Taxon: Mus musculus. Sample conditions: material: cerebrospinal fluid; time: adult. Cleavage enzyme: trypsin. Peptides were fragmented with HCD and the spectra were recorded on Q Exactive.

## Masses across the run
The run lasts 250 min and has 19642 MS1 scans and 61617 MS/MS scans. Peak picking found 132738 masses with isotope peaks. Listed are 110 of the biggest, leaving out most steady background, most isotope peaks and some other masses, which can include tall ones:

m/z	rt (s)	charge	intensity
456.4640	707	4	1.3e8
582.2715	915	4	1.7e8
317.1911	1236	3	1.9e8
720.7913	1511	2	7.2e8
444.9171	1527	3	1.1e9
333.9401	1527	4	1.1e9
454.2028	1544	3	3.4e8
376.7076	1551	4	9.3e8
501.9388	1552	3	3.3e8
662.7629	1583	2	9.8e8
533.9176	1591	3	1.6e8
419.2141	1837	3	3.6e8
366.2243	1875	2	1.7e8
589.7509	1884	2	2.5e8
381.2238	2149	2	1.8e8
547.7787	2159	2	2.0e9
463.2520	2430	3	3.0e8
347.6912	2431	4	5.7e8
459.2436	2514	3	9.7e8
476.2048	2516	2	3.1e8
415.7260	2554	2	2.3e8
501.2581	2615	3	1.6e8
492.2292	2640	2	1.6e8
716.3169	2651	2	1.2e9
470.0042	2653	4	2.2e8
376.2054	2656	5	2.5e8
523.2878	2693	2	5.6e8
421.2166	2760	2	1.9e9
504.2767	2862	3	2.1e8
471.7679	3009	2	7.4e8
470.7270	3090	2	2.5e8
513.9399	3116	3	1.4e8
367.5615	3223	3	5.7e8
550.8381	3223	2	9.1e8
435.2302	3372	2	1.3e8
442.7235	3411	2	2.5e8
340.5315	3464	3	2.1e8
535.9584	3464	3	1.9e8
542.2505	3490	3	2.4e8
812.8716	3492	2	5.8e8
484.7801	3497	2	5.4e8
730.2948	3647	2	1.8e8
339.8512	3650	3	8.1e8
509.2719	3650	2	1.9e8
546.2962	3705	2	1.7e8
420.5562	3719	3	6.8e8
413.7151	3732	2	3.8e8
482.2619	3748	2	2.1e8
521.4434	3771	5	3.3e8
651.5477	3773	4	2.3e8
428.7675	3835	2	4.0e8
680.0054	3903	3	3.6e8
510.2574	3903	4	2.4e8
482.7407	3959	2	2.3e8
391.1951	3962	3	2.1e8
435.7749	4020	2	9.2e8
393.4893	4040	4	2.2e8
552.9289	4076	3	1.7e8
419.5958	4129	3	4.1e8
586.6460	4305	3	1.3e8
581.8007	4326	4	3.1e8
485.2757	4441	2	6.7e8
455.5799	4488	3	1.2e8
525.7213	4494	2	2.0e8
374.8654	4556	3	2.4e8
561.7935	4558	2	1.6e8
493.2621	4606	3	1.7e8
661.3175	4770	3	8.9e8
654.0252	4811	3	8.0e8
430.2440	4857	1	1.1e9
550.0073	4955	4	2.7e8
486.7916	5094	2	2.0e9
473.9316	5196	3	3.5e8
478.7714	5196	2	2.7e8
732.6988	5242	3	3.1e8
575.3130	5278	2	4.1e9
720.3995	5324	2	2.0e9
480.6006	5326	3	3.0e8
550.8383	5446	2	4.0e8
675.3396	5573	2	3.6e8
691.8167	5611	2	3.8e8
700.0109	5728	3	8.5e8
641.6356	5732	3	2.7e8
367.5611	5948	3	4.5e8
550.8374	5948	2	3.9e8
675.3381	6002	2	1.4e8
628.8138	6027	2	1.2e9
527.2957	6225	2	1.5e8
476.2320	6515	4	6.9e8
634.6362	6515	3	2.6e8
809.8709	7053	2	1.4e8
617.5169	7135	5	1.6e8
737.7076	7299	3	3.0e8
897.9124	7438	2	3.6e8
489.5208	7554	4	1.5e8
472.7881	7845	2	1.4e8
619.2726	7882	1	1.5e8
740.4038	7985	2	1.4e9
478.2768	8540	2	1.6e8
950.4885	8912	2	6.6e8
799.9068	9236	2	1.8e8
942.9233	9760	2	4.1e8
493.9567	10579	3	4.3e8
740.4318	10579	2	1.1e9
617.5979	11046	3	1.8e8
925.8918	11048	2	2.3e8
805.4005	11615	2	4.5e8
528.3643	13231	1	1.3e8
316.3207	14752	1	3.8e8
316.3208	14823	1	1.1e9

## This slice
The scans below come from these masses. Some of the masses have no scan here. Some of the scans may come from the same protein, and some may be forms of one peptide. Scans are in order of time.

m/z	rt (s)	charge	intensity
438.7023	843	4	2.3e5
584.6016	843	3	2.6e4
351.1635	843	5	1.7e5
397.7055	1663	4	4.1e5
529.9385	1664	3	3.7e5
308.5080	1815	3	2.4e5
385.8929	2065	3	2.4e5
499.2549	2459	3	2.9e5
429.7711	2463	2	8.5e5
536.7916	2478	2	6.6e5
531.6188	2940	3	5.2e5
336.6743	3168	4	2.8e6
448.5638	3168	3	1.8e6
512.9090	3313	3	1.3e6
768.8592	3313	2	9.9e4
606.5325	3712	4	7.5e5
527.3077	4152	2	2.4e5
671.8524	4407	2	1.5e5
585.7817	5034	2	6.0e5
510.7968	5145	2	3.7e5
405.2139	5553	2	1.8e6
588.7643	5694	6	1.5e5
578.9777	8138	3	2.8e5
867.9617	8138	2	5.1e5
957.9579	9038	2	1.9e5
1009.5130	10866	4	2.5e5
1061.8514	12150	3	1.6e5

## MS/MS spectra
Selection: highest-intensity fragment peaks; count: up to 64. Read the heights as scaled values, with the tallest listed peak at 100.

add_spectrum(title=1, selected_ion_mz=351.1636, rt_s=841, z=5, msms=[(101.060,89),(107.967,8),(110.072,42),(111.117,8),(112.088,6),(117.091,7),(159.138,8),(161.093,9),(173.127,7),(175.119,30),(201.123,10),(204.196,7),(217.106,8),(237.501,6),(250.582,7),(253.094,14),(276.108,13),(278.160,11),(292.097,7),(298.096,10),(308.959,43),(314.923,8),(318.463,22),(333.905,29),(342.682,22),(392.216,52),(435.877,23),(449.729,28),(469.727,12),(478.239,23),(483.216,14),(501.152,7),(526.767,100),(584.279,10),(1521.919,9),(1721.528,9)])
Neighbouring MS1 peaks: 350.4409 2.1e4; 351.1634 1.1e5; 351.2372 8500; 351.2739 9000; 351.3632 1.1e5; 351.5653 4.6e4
Assignment: VTSC[Carbamidomethyl]HDPGDVEHSRR
Estimated probability: 0.99
Assignments:
mz,ion
110.07,imm H
112.09,imm R-NH3
173.13,a2+
175.12,y1+
201.12,b2+
253.09,int(HD)
278.16,y4++
298.10,int(C[Carbamidomethyl]H)
342.68,y5++
392.22,y6++
449.73,y7++
469.73,y8-NH3++
478.24,y8++
526.77,y9++
584.28,y10++

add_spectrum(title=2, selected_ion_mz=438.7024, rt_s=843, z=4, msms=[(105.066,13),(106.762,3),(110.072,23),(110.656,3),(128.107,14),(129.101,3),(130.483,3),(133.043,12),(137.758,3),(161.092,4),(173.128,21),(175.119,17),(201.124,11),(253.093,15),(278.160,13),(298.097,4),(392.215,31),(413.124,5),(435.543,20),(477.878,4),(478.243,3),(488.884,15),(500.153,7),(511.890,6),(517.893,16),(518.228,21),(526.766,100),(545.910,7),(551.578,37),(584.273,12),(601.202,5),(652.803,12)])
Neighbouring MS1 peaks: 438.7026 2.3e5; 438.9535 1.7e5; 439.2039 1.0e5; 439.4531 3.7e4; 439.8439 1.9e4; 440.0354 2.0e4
Same neutral mass as scan 1, at another charge and at about the same time. Shared peaks include scan 1's b2+, y1+, y4++, y6++, y8++, y9++ and y10++.
Assignment: VTSC[Carbamidomethyl]HDPGDVEHSRR
Estimated probability: 0.99
Assignments:
mz,ion
110.07,imm H
133.04,imm C(cam)
173.13,a2+
175.12,y1+
201.12,b2+
253.09,int(HD)
278.16,y4++
298.10,int(C[Carbamidomethyl]H)
392.22,y6++
413.12,int(C[Carbamidomethyl]HD)
435.54,y11+++
478.24,y8++
488.88,y12+++
500.15,int(SC[Carbamidomethyl]HD)
517.89,y13+++
518.23,y13+++ iso1
526.77,y9++
551.58,y14+++
584.27,y10++
652.80,y11++

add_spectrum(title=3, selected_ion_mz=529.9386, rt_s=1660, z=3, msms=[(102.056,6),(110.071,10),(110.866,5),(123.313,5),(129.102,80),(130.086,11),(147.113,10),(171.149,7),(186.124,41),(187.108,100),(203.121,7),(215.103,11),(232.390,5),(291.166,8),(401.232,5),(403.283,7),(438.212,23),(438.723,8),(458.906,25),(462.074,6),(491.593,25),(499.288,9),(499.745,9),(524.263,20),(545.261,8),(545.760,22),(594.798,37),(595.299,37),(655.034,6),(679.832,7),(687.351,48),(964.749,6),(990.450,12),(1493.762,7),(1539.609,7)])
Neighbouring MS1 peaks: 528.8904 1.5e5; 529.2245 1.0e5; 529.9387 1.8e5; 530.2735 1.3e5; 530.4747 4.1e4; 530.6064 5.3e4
Assignment: DVGKVVDSDRPEGSK
Estimated probability: 0.99
Assignments:
mz,ion
102.06,imm E
129.10,y1-H2O+
130.09,y1-NH3+
147.11,y1+
186.12,int(GK)
187.11,a2+
215.10,b2+
291.17,y3+
438.21,y8++
491.59,y14+++
499.29,b5+
524.26,prec-NH3+++
545.26,y10++
594.80,y11++
595.30,y11++ iso1
687.35,y13++
990.45,y9+

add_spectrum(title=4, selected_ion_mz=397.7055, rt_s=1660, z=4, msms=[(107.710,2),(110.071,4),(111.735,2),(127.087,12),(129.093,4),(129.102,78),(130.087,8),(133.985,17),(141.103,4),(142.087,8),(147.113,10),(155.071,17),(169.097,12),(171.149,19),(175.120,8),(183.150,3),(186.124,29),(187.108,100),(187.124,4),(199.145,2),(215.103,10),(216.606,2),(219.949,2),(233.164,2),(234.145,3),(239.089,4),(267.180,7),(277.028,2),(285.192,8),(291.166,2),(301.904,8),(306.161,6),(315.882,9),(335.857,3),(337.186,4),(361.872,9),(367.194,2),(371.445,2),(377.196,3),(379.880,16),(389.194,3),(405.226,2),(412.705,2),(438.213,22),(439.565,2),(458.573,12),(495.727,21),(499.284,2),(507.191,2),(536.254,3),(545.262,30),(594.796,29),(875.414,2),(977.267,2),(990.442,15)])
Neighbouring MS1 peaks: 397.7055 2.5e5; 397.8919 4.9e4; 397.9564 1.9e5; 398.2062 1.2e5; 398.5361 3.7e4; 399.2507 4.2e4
Same neutral mass as scan 3, at another charge and at about the same time. Recurring here: that scan's b2+, b5+, y1+, y3+, y8++, y9+, y10++ and y11++.
Assignment: DVGKVVDSDRPEGSK
Estimated probability: 0.99
Assignments:
mz,ion
129.10,y1-H2O+
130.09,y1-NH3+
147.11,y1+
171.15,int(VV-CO)
186.12,int(GK)
187.11,a2+
199.15,int(VV)
215.10,b2+
234.15,y2+
285.19,int(VGK)
291.17,y3+
337.19,y6++
438.21,y8++
439.57,y12+++
458.57,y13+++
495.73,y9++
499.28,b5+
536.25,y10-H2O++
545.26,y10++
594.80,y11++
875.41,y8+
990.44,y9+

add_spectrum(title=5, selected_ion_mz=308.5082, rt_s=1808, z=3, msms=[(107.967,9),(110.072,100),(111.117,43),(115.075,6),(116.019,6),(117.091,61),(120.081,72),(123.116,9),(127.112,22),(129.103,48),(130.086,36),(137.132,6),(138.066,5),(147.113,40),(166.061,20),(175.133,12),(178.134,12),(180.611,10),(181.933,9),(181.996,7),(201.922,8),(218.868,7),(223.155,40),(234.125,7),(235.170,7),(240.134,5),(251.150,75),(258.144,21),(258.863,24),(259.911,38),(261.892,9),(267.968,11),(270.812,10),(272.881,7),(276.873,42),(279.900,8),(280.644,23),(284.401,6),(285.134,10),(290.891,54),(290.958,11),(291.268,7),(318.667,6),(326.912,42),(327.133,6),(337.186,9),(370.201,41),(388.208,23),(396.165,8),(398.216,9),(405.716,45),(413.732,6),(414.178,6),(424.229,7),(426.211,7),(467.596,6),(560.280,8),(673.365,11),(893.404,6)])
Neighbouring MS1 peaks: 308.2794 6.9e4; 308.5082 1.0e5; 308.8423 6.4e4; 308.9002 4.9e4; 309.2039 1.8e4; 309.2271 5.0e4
Assignment: LHLHFEK
Estimated probability: 0.90
Assignments:
mz,ion
110.07,imm H
120.08,imm F
129.10,y1-H2O+
130.09,y1-NH3+
147.11,y1+
223.16,a2+
251.15,b2+
258.14,y2-H2O+
270.81,y6+++
280.64,y4++
337.19,y5++
388.21,int(HLH)
396.17,int(HFE-H2O)
398.22,int(LHF)
405.72,y6++
414.18,int(HFE)
560.28,y4+
673.37,y5+

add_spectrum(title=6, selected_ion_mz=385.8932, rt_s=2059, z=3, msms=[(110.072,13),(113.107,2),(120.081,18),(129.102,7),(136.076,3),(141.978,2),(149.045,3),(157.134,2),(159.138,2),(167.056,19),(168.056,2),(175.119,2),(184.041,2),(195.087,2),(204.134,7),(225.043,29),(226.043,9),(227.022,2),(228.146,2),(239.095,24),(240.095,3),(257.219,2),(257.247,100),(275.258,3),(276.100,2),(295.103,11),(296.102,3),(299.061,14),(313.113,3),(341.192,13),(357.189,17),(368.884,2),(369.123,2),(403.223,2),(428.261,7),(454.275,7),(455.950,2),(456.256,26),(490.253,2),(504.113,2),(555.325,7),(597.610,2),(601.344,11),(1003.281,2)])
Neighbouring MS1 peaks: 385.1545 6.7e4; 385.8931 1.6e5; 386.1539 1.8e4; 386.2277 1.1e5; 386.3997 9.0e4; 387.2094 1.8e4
Assignment: RAEVVFLHGK
Estimated probability: 0.99
Assignments:
mz,ion
110.07,imm H
120.08,imm F
129.10,y1-H2O+
204.13,y2+
228.15,b2+
341.19,y3+
357.19,b3+
428.26,a4+
454.28,y4+
456.26,b4+
555.33,b5+
601.34,y5+

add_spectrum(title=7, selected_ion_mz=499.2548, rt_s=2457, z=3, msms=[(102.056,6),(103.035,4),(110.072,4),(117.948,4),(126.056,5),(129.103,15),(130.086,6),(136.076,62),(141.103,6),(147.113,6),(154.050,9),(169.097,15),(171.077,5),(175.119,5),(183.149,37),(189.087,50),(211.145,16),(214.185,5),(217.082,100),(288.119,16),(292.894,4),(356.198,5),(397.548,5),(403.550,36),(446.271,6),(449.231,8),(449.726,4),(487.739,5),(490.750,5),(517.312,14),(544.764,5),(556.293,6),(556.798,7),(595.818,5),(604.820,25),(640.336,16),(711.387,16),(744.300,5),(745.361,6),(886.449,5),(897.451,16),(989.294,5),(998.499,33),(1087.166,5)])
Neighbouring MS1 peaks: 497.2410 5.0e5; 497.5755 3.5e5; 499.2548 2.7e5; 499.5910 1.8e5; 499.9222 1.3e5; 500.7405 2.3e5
Assignment: SEAPITGEGHATGIR
Estimated probability: 0.99
Assignments:
mz,ion
102.06,imm E
110.07,imm H
141.10,int(AP-CO)
169.10,int(AP)
175.12,y1+
183.15,int(PI-CO)
189.09,a2+
211.15,int(PI)
217.08,b2+
288.12,b3+
356.20,y7++
403.55,y12+++
446.27,y4+
449.23,y9++
490.75,y10-H2O++
517.31,y5+
556.29,y11++
556.80,y11++ iso1
595.82,y12-H2O++
604.82,y12++
640.34,y13++
711.39,y7+
897.45,y9+
998.50,y10+

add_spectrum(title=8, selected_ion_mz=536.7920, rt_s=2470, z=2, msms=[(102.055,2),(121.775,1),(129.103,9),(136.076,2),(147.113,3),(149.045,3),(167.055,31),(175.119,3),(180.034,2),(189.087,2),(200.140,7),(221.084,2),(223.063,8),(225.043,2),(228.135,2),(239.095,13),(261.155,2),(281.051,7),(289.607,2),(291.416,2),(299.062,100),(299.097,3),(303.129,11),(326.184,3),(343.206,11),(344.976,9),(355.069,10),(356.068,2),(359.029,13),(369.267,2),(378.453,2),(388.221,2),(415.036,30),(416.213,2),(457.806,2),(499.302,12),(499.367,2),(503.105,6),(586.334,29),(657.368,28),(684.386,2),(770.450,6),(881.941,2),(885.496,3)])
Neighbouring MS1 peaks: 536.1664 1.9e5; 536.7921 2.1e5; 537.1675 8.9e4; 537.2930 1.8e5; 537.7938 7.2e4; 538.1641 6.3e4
Assignment: TSNLASGVPAR
Estimated probability: 0.99
Assignments:
mz,ion
175.12,y1+
189.09,b2+
303.13,b3+
326.18,y3-NH3+
343.21,y3+
388.22,a4+
416.21,b4+
499.30,y5+
586.33,y6+
657.37,y7+
770.45,y8+

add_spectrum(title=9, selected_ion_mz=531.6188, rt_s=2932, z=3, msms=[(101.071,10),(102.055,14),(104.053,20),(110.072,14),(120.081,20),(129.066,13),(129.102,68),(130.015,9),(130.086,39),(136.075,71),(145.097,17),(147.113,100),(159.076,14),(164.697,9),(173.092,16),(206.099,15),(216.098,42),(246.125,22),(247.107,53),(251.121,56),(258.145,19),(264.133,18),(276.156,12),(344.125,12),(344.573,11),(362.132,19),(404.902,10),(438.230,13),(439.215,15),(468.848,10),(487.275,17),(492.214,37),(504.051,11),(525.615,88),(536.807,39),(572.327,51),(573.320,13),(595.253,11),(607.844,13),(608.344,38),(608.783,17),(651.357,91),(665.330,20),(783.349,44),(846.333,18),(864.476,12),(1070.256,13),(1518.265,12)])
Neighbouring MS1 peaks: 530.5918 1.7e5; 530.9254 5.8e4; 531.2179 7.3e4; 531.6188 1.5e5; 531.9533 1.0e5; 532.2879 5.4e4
Assignment: QYSAAVGRGESAGIVK
Estimated probability: 0.90
Assignments:
mz,ion
101.07,a1+
102.06,imm E
129.07,int(AG)
129.10,y1-H2O+
130.09,y1-NH3+
136.08,imm Y
147.11,y1+
159.08,int(SA)
216.10,int(SAG)
264.13,a2+
362.13,b3-NH3+
487.28,y10++
525.62,prec-H2O+++
536.81,y11++
572.33,y12++
607.84,y13++
608.78,b13-H2O++
651.36,y14++
665.33,b14-H2O++

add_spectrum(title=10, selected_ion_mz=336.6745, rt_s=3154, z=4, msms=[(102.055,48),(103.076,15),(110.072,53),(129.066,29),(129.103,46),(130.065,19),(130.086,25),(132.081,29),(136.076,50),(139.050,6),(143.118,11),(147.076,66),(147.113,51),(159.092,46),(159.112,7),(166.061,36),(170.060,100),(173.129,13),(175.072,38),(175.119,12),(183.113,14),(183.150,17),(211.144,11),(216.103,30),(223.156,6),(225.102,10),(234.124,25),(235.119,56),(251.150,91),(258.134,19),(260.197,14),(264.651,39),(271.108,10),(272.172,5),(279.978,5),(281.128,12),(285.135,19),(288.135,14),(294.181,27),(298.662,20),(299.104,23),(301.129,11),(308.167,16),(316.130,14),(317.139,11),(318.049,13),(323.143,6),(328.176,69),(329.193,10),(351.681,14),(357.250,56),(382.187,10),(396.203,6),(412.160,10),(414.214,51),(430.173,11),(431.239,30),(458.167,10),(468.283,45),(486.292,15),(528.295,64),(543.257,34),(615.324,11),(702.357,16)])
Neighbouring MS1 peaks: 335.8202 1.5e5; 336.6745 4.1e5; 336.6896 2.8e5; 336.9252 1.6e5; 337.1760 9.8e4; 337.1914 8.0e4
Assignment: LHYEVSSPHFK
Estimated probability: 0.99
Assignments:
mz,ion
102.06,imm E
110.07,imm H
129.10,y1-H2O+
130.09,y1-NH3+
136.08,imm Y
147.11,y1+
223.16,a2+
251.15,b2+
264.65,y4++
294.18,y2+
308.17,y5++
351.68,y6++
382.19,int(PHF)
396.20,b3-H2O+
412.16,int(HYE-H2O)
414.21,b3+
430.17,int(HYE)
431.24,y3+
528.30,y4+
543.26,b4+
615.32,y5+
702.36,y6+

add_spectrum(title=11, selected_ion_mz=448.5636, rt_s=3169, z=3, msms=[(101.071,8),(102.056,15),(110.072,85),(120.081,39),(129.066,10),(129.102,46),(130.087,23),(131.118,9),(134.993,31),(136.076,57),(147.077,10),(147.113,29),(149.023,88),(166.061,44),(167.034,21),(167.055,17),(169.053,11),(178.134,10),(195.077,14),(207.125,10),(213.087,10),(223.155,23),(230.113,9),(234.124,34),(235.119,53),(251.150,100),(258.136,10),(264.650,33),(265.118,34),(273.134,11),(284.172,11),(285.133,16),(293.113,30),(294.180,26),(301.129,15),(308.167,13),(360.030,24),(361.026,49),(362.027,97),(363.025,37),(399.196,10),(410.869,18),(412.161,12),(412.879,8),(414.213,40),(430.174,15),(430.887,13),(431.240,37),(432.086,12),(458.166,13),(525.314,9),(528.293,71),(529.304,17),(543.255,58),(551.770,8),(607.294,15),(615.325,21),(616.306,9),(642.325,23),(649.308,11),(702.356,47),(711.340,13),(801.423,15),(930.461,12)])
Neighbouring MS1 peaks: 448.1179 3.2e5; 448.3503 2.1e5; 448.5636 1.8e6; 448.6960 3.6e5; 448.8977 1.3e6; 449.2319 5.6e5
Same neutral mass as scan 10, at another charge and at about the same time. Recurring here: that scan's y1+, y2+, y3+, y4+, y4++, y5+, y5++ and y6+.
Assignment: LHYEVSSPHFK
Estimated probability: 0.99
Assignments:
mz,ion
102.06,imm E
110.07,imm H
120.08,imm F
129.10,y1-H2O+
130.09,y1-NH3+
136.08,imm Y
147.11,y1+
207.13,int(PH-CO)
223.16,a2+
235.12,int(PH)
251.15,b2+
264.65,y4++
265.12,int(YE-CO)
273.13,int(HY-CO)
285.13,int(HF)
293.11,int(YE)
294.18,y2+
301.13,int(HY)
308.17,y5++
410.87,y10+++
412.16,int(HYE-H2O)
414.21,b3+
430.17,int(HYE)
431.24,y3+
528.29,y4+
543.26,b4+
615.33,y5+
642.33,b5+
702.36,y6+
711.34,b6-H2O+
801.42,y7+
930.46,y8+

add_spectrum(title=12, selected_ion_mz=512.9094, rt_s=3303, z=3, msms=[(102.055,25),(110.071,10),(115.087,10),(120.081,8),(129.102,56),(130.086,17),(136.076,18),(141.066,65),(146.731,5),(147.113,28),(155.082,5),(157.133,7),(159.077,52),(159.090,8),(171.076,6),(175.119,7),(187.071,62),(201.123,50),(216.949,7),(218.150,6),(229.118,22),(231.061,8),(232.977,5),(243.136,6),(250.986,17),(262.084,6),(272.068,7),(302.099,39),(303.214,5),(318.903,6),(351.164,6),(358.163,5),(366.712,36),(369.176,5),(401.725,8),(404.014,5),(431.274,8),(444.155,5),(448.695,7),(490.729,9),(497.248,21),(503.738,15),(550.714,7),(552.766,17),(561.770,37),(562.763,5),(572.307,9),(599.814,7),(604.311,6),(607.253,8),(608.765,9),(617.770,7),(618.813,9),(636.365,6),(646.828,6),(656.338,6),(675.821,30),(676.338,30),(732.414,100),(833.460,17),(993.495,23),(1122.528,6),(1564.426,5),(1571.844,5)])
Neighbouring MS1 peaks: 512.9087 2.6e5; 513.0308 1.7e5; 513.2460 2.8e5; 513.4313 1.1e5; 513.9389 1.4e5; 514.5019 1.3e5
Assignment: ADDLEC[Carbamidomethyl]TPGFQRK
Estimated probability: 0.99
Assignments:
mz,ion
102.06,imm E
120.08,imm F
129.10,y1-H2O+
130.09,y1-NH3+
147.11,y1+
155.08,int(PG)
159.08,a2+
187.07,b2+
201.12,int(DL-CO)
229.12,int(DL)
231.06,int(DD)
262.08,int(C[Carbamidomethyl]T)
302.10,b3+
303.21,y2+
358.16,int(DLE)
366.71,y6++
431.27,y3+
497.25,y8++
552.77,y9-H2O++
561.77,y9++
675.82,y11++
732.41,y6+
833.46,y7+
993.50,y8+
1122.53,y9+

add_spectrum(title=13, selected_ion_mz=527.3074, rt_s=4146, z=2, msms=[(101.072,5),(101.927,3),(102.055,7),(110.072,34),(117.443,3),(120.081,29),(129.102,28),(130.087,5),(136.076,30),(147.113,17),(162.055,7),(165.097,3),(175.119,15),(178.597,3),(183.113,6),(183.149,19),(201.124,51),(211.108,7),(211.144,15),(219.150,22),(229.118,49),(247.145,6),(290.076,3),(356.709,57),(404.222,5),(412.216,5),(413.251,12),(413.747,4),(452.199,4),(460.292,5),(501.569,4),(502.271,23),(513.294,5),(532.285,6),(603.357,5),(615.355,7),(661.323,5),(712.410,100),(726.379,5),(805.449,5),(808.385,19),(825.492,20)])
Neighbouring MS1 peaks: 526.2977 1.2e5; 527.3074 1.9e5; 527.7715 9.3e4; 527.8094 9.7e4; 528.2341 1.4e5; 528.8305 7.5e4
Assignment: EVLPIQQAR
Estimated probability: 0.99
Assignments:
mz,ion
101.07,imm Q
102.06,a1+
175.12,y1+
183.15,int(LP-CO)
201.12,a2+
211.11,b2-H2O+
211.14,int(LP)
229.12,b2+
356.71,y6++
413.25,y7++
502.27,y4+
615.36,y5+
712.41,y6+
825.49,y7+

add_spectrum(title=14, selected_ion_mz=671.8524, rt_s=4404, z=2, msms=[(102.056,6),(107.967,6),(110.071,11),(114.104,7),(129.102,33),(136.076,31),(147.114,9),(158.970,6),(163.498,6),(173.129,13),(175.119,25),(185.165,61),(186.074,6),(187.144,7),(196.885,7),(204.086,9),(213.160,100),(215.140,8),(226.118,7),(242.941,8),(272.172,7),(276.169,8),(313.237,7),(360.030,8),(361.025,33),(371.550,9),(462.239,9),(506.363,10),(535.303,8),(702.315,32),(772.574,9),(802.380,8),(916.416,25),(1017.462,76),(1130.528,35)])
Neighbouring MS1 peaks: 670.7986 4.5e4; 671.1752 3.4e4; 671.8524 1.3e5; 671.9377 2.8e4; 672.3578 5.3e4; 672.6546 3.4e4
Assignment: VLITDVNDNSPR
Estimated probability: 0.99
Assignments:
mz,ion
175.12,y1+
185.17,a2+
187.14,int(IT-CO)
213.16,b2+
215.14,int(IT)
272.17,y2+
702.32,y6+
916.42,y8+
1017.46,y9+

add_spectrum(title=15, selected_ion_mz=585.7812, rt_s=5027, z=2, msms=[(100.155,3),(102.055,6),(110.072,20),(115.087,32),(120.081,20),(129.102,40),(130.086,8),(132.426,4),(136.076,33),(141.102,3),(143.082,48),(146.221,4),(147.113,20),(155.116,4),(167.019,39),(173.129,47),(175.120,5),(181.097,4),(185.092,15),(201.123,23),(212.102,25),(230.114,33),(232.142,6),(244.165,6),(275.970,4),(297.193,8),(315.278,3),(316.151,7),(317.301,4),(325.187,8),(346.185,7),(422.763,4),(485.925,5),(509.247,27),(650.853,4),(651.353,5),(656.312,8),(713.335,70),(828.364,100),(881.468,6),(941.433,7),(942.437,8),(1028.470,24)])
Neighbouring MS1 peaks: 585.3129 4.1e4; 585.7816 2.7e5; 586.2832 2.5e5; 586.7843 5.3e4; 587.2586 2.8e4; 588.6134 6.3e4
Assignment: AASLDGFYNGR
Estimated probability: 0.99
Assignments:
mz,ion
115.09,a2+
120.08,imm F
136.08,imm Y
143.08,b2+
173.13,int(SL-CO)
175.12,y1+
201.12,int(SL)
212.10,b3-H2O+
230.11,b3+
232.14,y2+
316.15,int(SLD)
325.19,b4-H2O+
346.19,y3+
509.25,y4+
656.31,y5+
713.34,y6+
828.36,y7+
941.43,y8+
942.44,y8+ iso1
1028.47,y9+

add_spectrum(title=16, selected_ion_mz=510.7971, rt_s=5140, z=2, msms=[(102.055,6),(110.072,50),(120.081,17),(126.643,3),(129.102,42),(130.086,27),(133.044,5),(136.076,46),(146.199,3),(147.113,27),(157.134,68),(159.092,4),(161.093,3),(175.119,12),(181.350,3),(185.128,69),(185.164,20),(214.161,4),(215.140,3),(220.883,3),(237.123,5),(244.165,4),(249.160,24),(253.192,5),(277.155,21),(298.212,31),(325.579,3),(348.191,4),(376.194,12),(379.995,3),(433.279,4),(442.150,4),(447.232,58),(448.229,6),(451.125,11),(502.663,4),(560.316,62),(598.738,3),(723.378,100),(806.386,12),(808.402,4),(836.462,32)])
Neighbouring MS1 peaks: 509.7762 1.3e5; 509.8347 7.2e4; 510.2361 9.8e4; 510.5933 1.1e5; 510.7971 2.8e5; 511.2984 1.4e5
Assignment: ALIYLASNR
Estimated probability: 0.99
Assignments:
mz,ion
136.08,imm Y
157.13,a2+
175.12,y1+
185.13,b2+
249.16,int(IY-CO)
277.16,int(IY)
298.21,b3+
348.19,int(YLA)
376.19,y3+
447.23,y4+
560.32,y5+
723.38,y6+
836.46,y7+

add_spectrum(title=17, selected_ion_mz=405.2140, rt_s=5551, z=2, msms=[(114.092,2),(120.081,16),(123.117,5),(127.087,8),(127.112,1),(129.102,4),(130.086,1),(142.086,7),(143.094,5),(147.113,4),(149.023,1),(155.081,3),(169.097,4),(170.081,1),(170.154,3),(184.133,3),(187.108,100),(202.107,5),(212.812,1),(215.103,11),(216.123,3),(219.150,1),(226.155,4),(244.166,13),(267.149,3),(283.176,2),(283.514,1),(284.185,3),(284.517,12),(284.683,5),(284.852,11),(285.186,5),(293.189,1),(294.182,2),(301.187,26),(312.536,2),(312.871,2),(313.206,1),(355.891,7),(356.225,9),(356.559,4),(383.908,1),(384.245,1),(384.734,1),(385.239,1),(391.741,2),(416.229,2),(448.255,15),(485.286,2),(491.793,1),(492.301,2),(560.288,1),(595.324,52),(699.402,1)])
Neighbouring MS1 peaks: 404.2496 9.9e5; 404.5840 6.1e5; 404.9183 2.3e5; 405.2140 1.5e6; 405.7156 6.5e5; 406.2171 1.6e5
Assignment: DVFFGPK
Estimated probability: 0.99
Assignments:
mz,ion
120.08,imm F
127.09,int(GP-CO)
129.10,y1-H2O+
130.09,y1-NH3+
147.11,y1+
155.08,int(GP)
187.11,a2+
215.10,b2+
226.16,y2-H2O+
244.17,y2+
283.18,y3-H2O+
301.19,y3+
448.26,y4+
595.32,y5+

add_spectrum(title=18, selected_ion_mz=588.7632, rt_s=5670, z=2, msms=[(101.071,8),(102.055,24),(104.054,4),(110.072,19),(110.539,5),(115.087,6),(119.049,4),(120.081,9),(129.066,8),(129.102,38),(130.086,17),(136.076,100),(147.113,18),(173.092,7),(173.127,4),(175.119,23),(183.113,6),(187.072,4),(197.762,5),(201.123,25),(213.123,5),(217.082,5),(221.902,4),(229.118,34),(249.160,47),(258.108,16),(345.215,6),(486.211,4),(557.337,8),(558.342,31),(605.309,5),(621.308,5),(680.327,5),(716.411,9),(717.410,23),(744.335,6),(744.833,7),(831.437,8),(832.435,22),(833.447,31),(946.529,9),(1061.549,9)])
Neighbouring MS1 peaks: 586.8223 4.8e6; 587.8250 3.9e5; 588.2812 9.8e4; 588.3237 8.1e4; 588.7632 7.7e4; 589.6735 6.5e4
Assignment: unknown

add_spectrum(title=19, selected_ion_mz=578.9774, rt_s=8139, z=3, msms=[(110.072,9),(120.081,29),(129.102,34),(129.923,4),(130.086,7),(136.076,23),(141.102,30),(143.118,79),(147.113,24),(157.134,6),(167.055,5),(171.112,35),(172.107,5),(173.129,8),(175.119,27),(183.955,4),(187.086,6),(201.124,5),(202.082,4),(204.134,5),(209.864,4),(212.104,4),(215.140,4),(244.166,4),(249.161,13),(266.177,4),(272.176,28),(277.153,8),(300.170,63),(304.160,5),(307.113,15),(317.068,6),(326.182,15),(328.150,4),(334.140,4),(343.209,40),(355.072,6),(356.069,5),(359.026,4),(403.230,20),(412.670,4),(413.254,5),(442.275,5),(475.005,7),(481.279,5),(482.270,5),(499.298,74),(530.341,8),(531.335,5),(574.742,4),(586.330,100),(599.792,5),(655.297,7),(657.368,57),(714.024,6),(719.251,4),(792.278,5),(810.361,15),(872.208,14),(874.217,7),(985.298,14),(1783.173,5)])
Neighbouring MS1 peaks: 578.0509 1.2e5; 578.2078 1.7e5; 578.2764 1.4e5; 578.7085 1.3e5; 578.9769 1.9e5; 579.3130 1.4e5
Relative to scan 8, the neutral mass is about 662.34 Da heavier. Shared peaks include scan 8's y1+, y3+, y5+, y6+ and y7+.
Assignment: LWIYSTSNLASGVPAR
Estimated probability: 0.99
Assignments:
mz,ion
136.08,imm Y
172.11,y3++
175.12,y1+
202.08,int(SN)
249.16,int(IY-CO)
272.18,a2+
277.15,int(IY)
300.17,b2+
326.18,y3-NH3+
343.21,y3+
413.25,b3+
442.28,y4+
482.27,y5-NH3+
499.30,y5+
586.33,y6+
657.37,y7+

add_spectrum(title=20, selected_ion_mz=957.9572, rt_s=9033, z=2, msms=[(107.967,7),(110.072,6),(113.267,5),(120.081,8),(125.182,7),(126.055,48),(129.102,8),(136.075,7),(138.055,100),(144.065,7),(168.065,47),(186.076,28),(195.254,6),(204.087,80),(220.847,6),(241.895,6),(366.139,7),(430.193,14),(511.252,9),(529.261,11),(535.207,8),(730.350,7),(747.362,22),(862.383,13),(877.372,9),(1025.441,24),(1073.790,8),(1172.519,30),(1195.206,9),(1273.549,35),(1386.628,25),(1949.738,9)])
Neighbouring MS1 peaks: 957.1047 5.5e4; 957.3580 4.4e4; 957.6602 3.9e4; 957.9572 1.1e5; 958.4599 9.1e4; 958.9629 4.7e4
Assignment: IGSGDVLTFYDGDDLTAR
Estimated probability: 0.90
Assignments:
mz,ion
120.08,imm F
136.08,imm Y
430.19,b5+
511.25,b6-H2O+
529.26,b6+
730.35,y7-NH3+
747.36,y7+
862.38,y8+
1025.44,y9+
1172.52,y10+
1273.55,y11+
1386.63,y12+

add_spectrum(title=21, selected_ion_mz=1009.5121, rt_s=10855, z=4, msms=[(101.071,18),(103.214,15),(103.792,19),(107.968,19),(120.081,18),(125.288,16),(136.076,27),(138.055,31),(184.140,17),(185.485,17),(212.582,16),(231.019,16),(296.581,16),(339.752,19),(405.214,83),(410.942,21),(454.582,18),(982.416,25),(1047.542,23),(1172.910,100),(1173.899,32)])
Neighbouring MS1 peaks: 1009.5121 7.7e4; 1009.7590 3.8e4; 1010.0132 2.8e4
Assignment: no peptide assigned

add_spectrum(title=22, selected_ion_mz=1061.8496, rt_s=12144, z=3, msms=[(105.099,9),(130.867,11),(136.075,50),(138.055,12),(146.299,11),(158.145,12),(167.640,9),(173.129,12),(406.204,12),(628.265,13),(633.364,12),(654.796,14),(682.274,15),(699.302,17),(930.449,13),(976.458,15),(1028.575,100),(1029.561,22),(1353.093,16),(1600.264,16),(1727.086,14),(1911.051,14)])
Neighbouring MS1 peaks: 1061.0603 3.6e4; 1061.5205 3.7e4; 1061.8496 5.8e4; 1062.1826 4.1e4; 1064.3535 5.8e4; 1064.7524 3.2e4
Assignment: NGNNVEAPPVYDSYEVEYLPIEGLLSSGR with an M+2 precursor
Estimated probability: 0.60
Other candidates: another sequence or form, 0.40
Assignments:
mz,ion
136.08,imm Y
406.20,y4+
628.27,b6+
682.27,b7-NH3+
699.30,b7+
1028.58,y10+

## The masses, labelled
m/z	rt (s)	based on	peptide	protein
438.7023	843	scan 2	VTSC[Carbamidomethyl]HDPGDVEHSRR	Sez6
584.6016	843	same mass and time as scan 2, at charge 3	VTSC[Carbamidomethyl]HDPGDVEHSRR	Sez6
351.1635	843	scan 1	VTSC[Carbamidomethyl]HDPGDVEHSRR	Sez6
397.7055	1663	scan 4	DVGKVVDSDRPEGSK	Cdh13
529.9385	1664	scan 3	DVGKVVDSDRPEGSK	Cdh13
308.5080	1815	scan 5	LHLHFEK	Sez6
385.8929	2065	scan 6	RAEVVFLHGK	Abhd14a
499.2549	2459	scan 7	SEAPITGEGHATGIR	Sez6
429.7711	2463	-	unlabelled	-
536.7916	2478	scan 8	TSNLASGVPAR	a variant or close relative of Igkc
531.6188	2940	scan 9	QYSAAVGRGESAGIVK	Itih4
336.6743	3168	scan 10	LHYEVSSPHFK	Cdh13
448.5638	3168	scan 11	LHYEVSSPHFK	Cdh13
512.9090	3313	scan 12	ADDLEC[Carbamidomethyl]TPGFQRK	Cdh13
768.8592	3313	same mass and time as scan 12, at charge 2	ADDLEC[Carbamidomethyl]TPGFQRK	Cdh13
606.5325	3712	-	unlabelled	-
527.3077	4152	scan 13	EVLPIQQAR	Abhd14a
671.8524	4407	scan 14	VLITDVNDNSPR	Pcdh7
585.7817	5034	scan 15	AASLDGFYNGR	Sez6
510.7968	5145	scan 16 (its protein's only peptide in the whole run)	ALIYLASNR	Igkv6-14 (rests on one peptide)
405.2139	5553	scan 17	DVFFGPK	Scrg1
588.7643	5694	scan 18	unlabelled	-
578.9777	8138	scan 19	LWIYSTSNLASGVPAR	a variant or close relative of Igkc
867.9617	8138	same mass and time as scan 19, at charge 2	LWIYSTSNLASGVPAR	a variant or close relative of Igkc
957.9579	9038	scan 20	IGSGDVLTFYDGDDLTAR	Sez6
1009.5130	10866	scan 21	unlabelled	-
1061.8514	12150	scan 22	NGNNVEAPPVYDSYEVEYLPIEGLLSSGR with an M+2 precursor (uncertain)	Sez6, if the peptide is right

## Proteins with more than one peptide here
- Scans 1, 2, 5, 7, 15 and 20: 5 peptides of Seizure protein 6 (Sez6, Q7TSK2). These scans cover residues 22-36, 452-458, 637-654, 765-779 and 894-904 of its 991 residues. Scan 22 may belong here too.
- Scans 3, 4, 10, 11 and 12: 3 peptides of Cadherin-13 (Cdh13, Q9WTR5). These scans cover residues 22-34, 64-74 and 158-172 of its 714 residues.
- Scans 6 and 13: 2 peptides of Protein ABHD14A (Abhd14a, E9PW22). These scans cover residues 56-74 of its 260 residues.
- Scans 8 and 19: 2 peptides of If kappa light chain (Igkc, A2NHM3) or of its close relatives.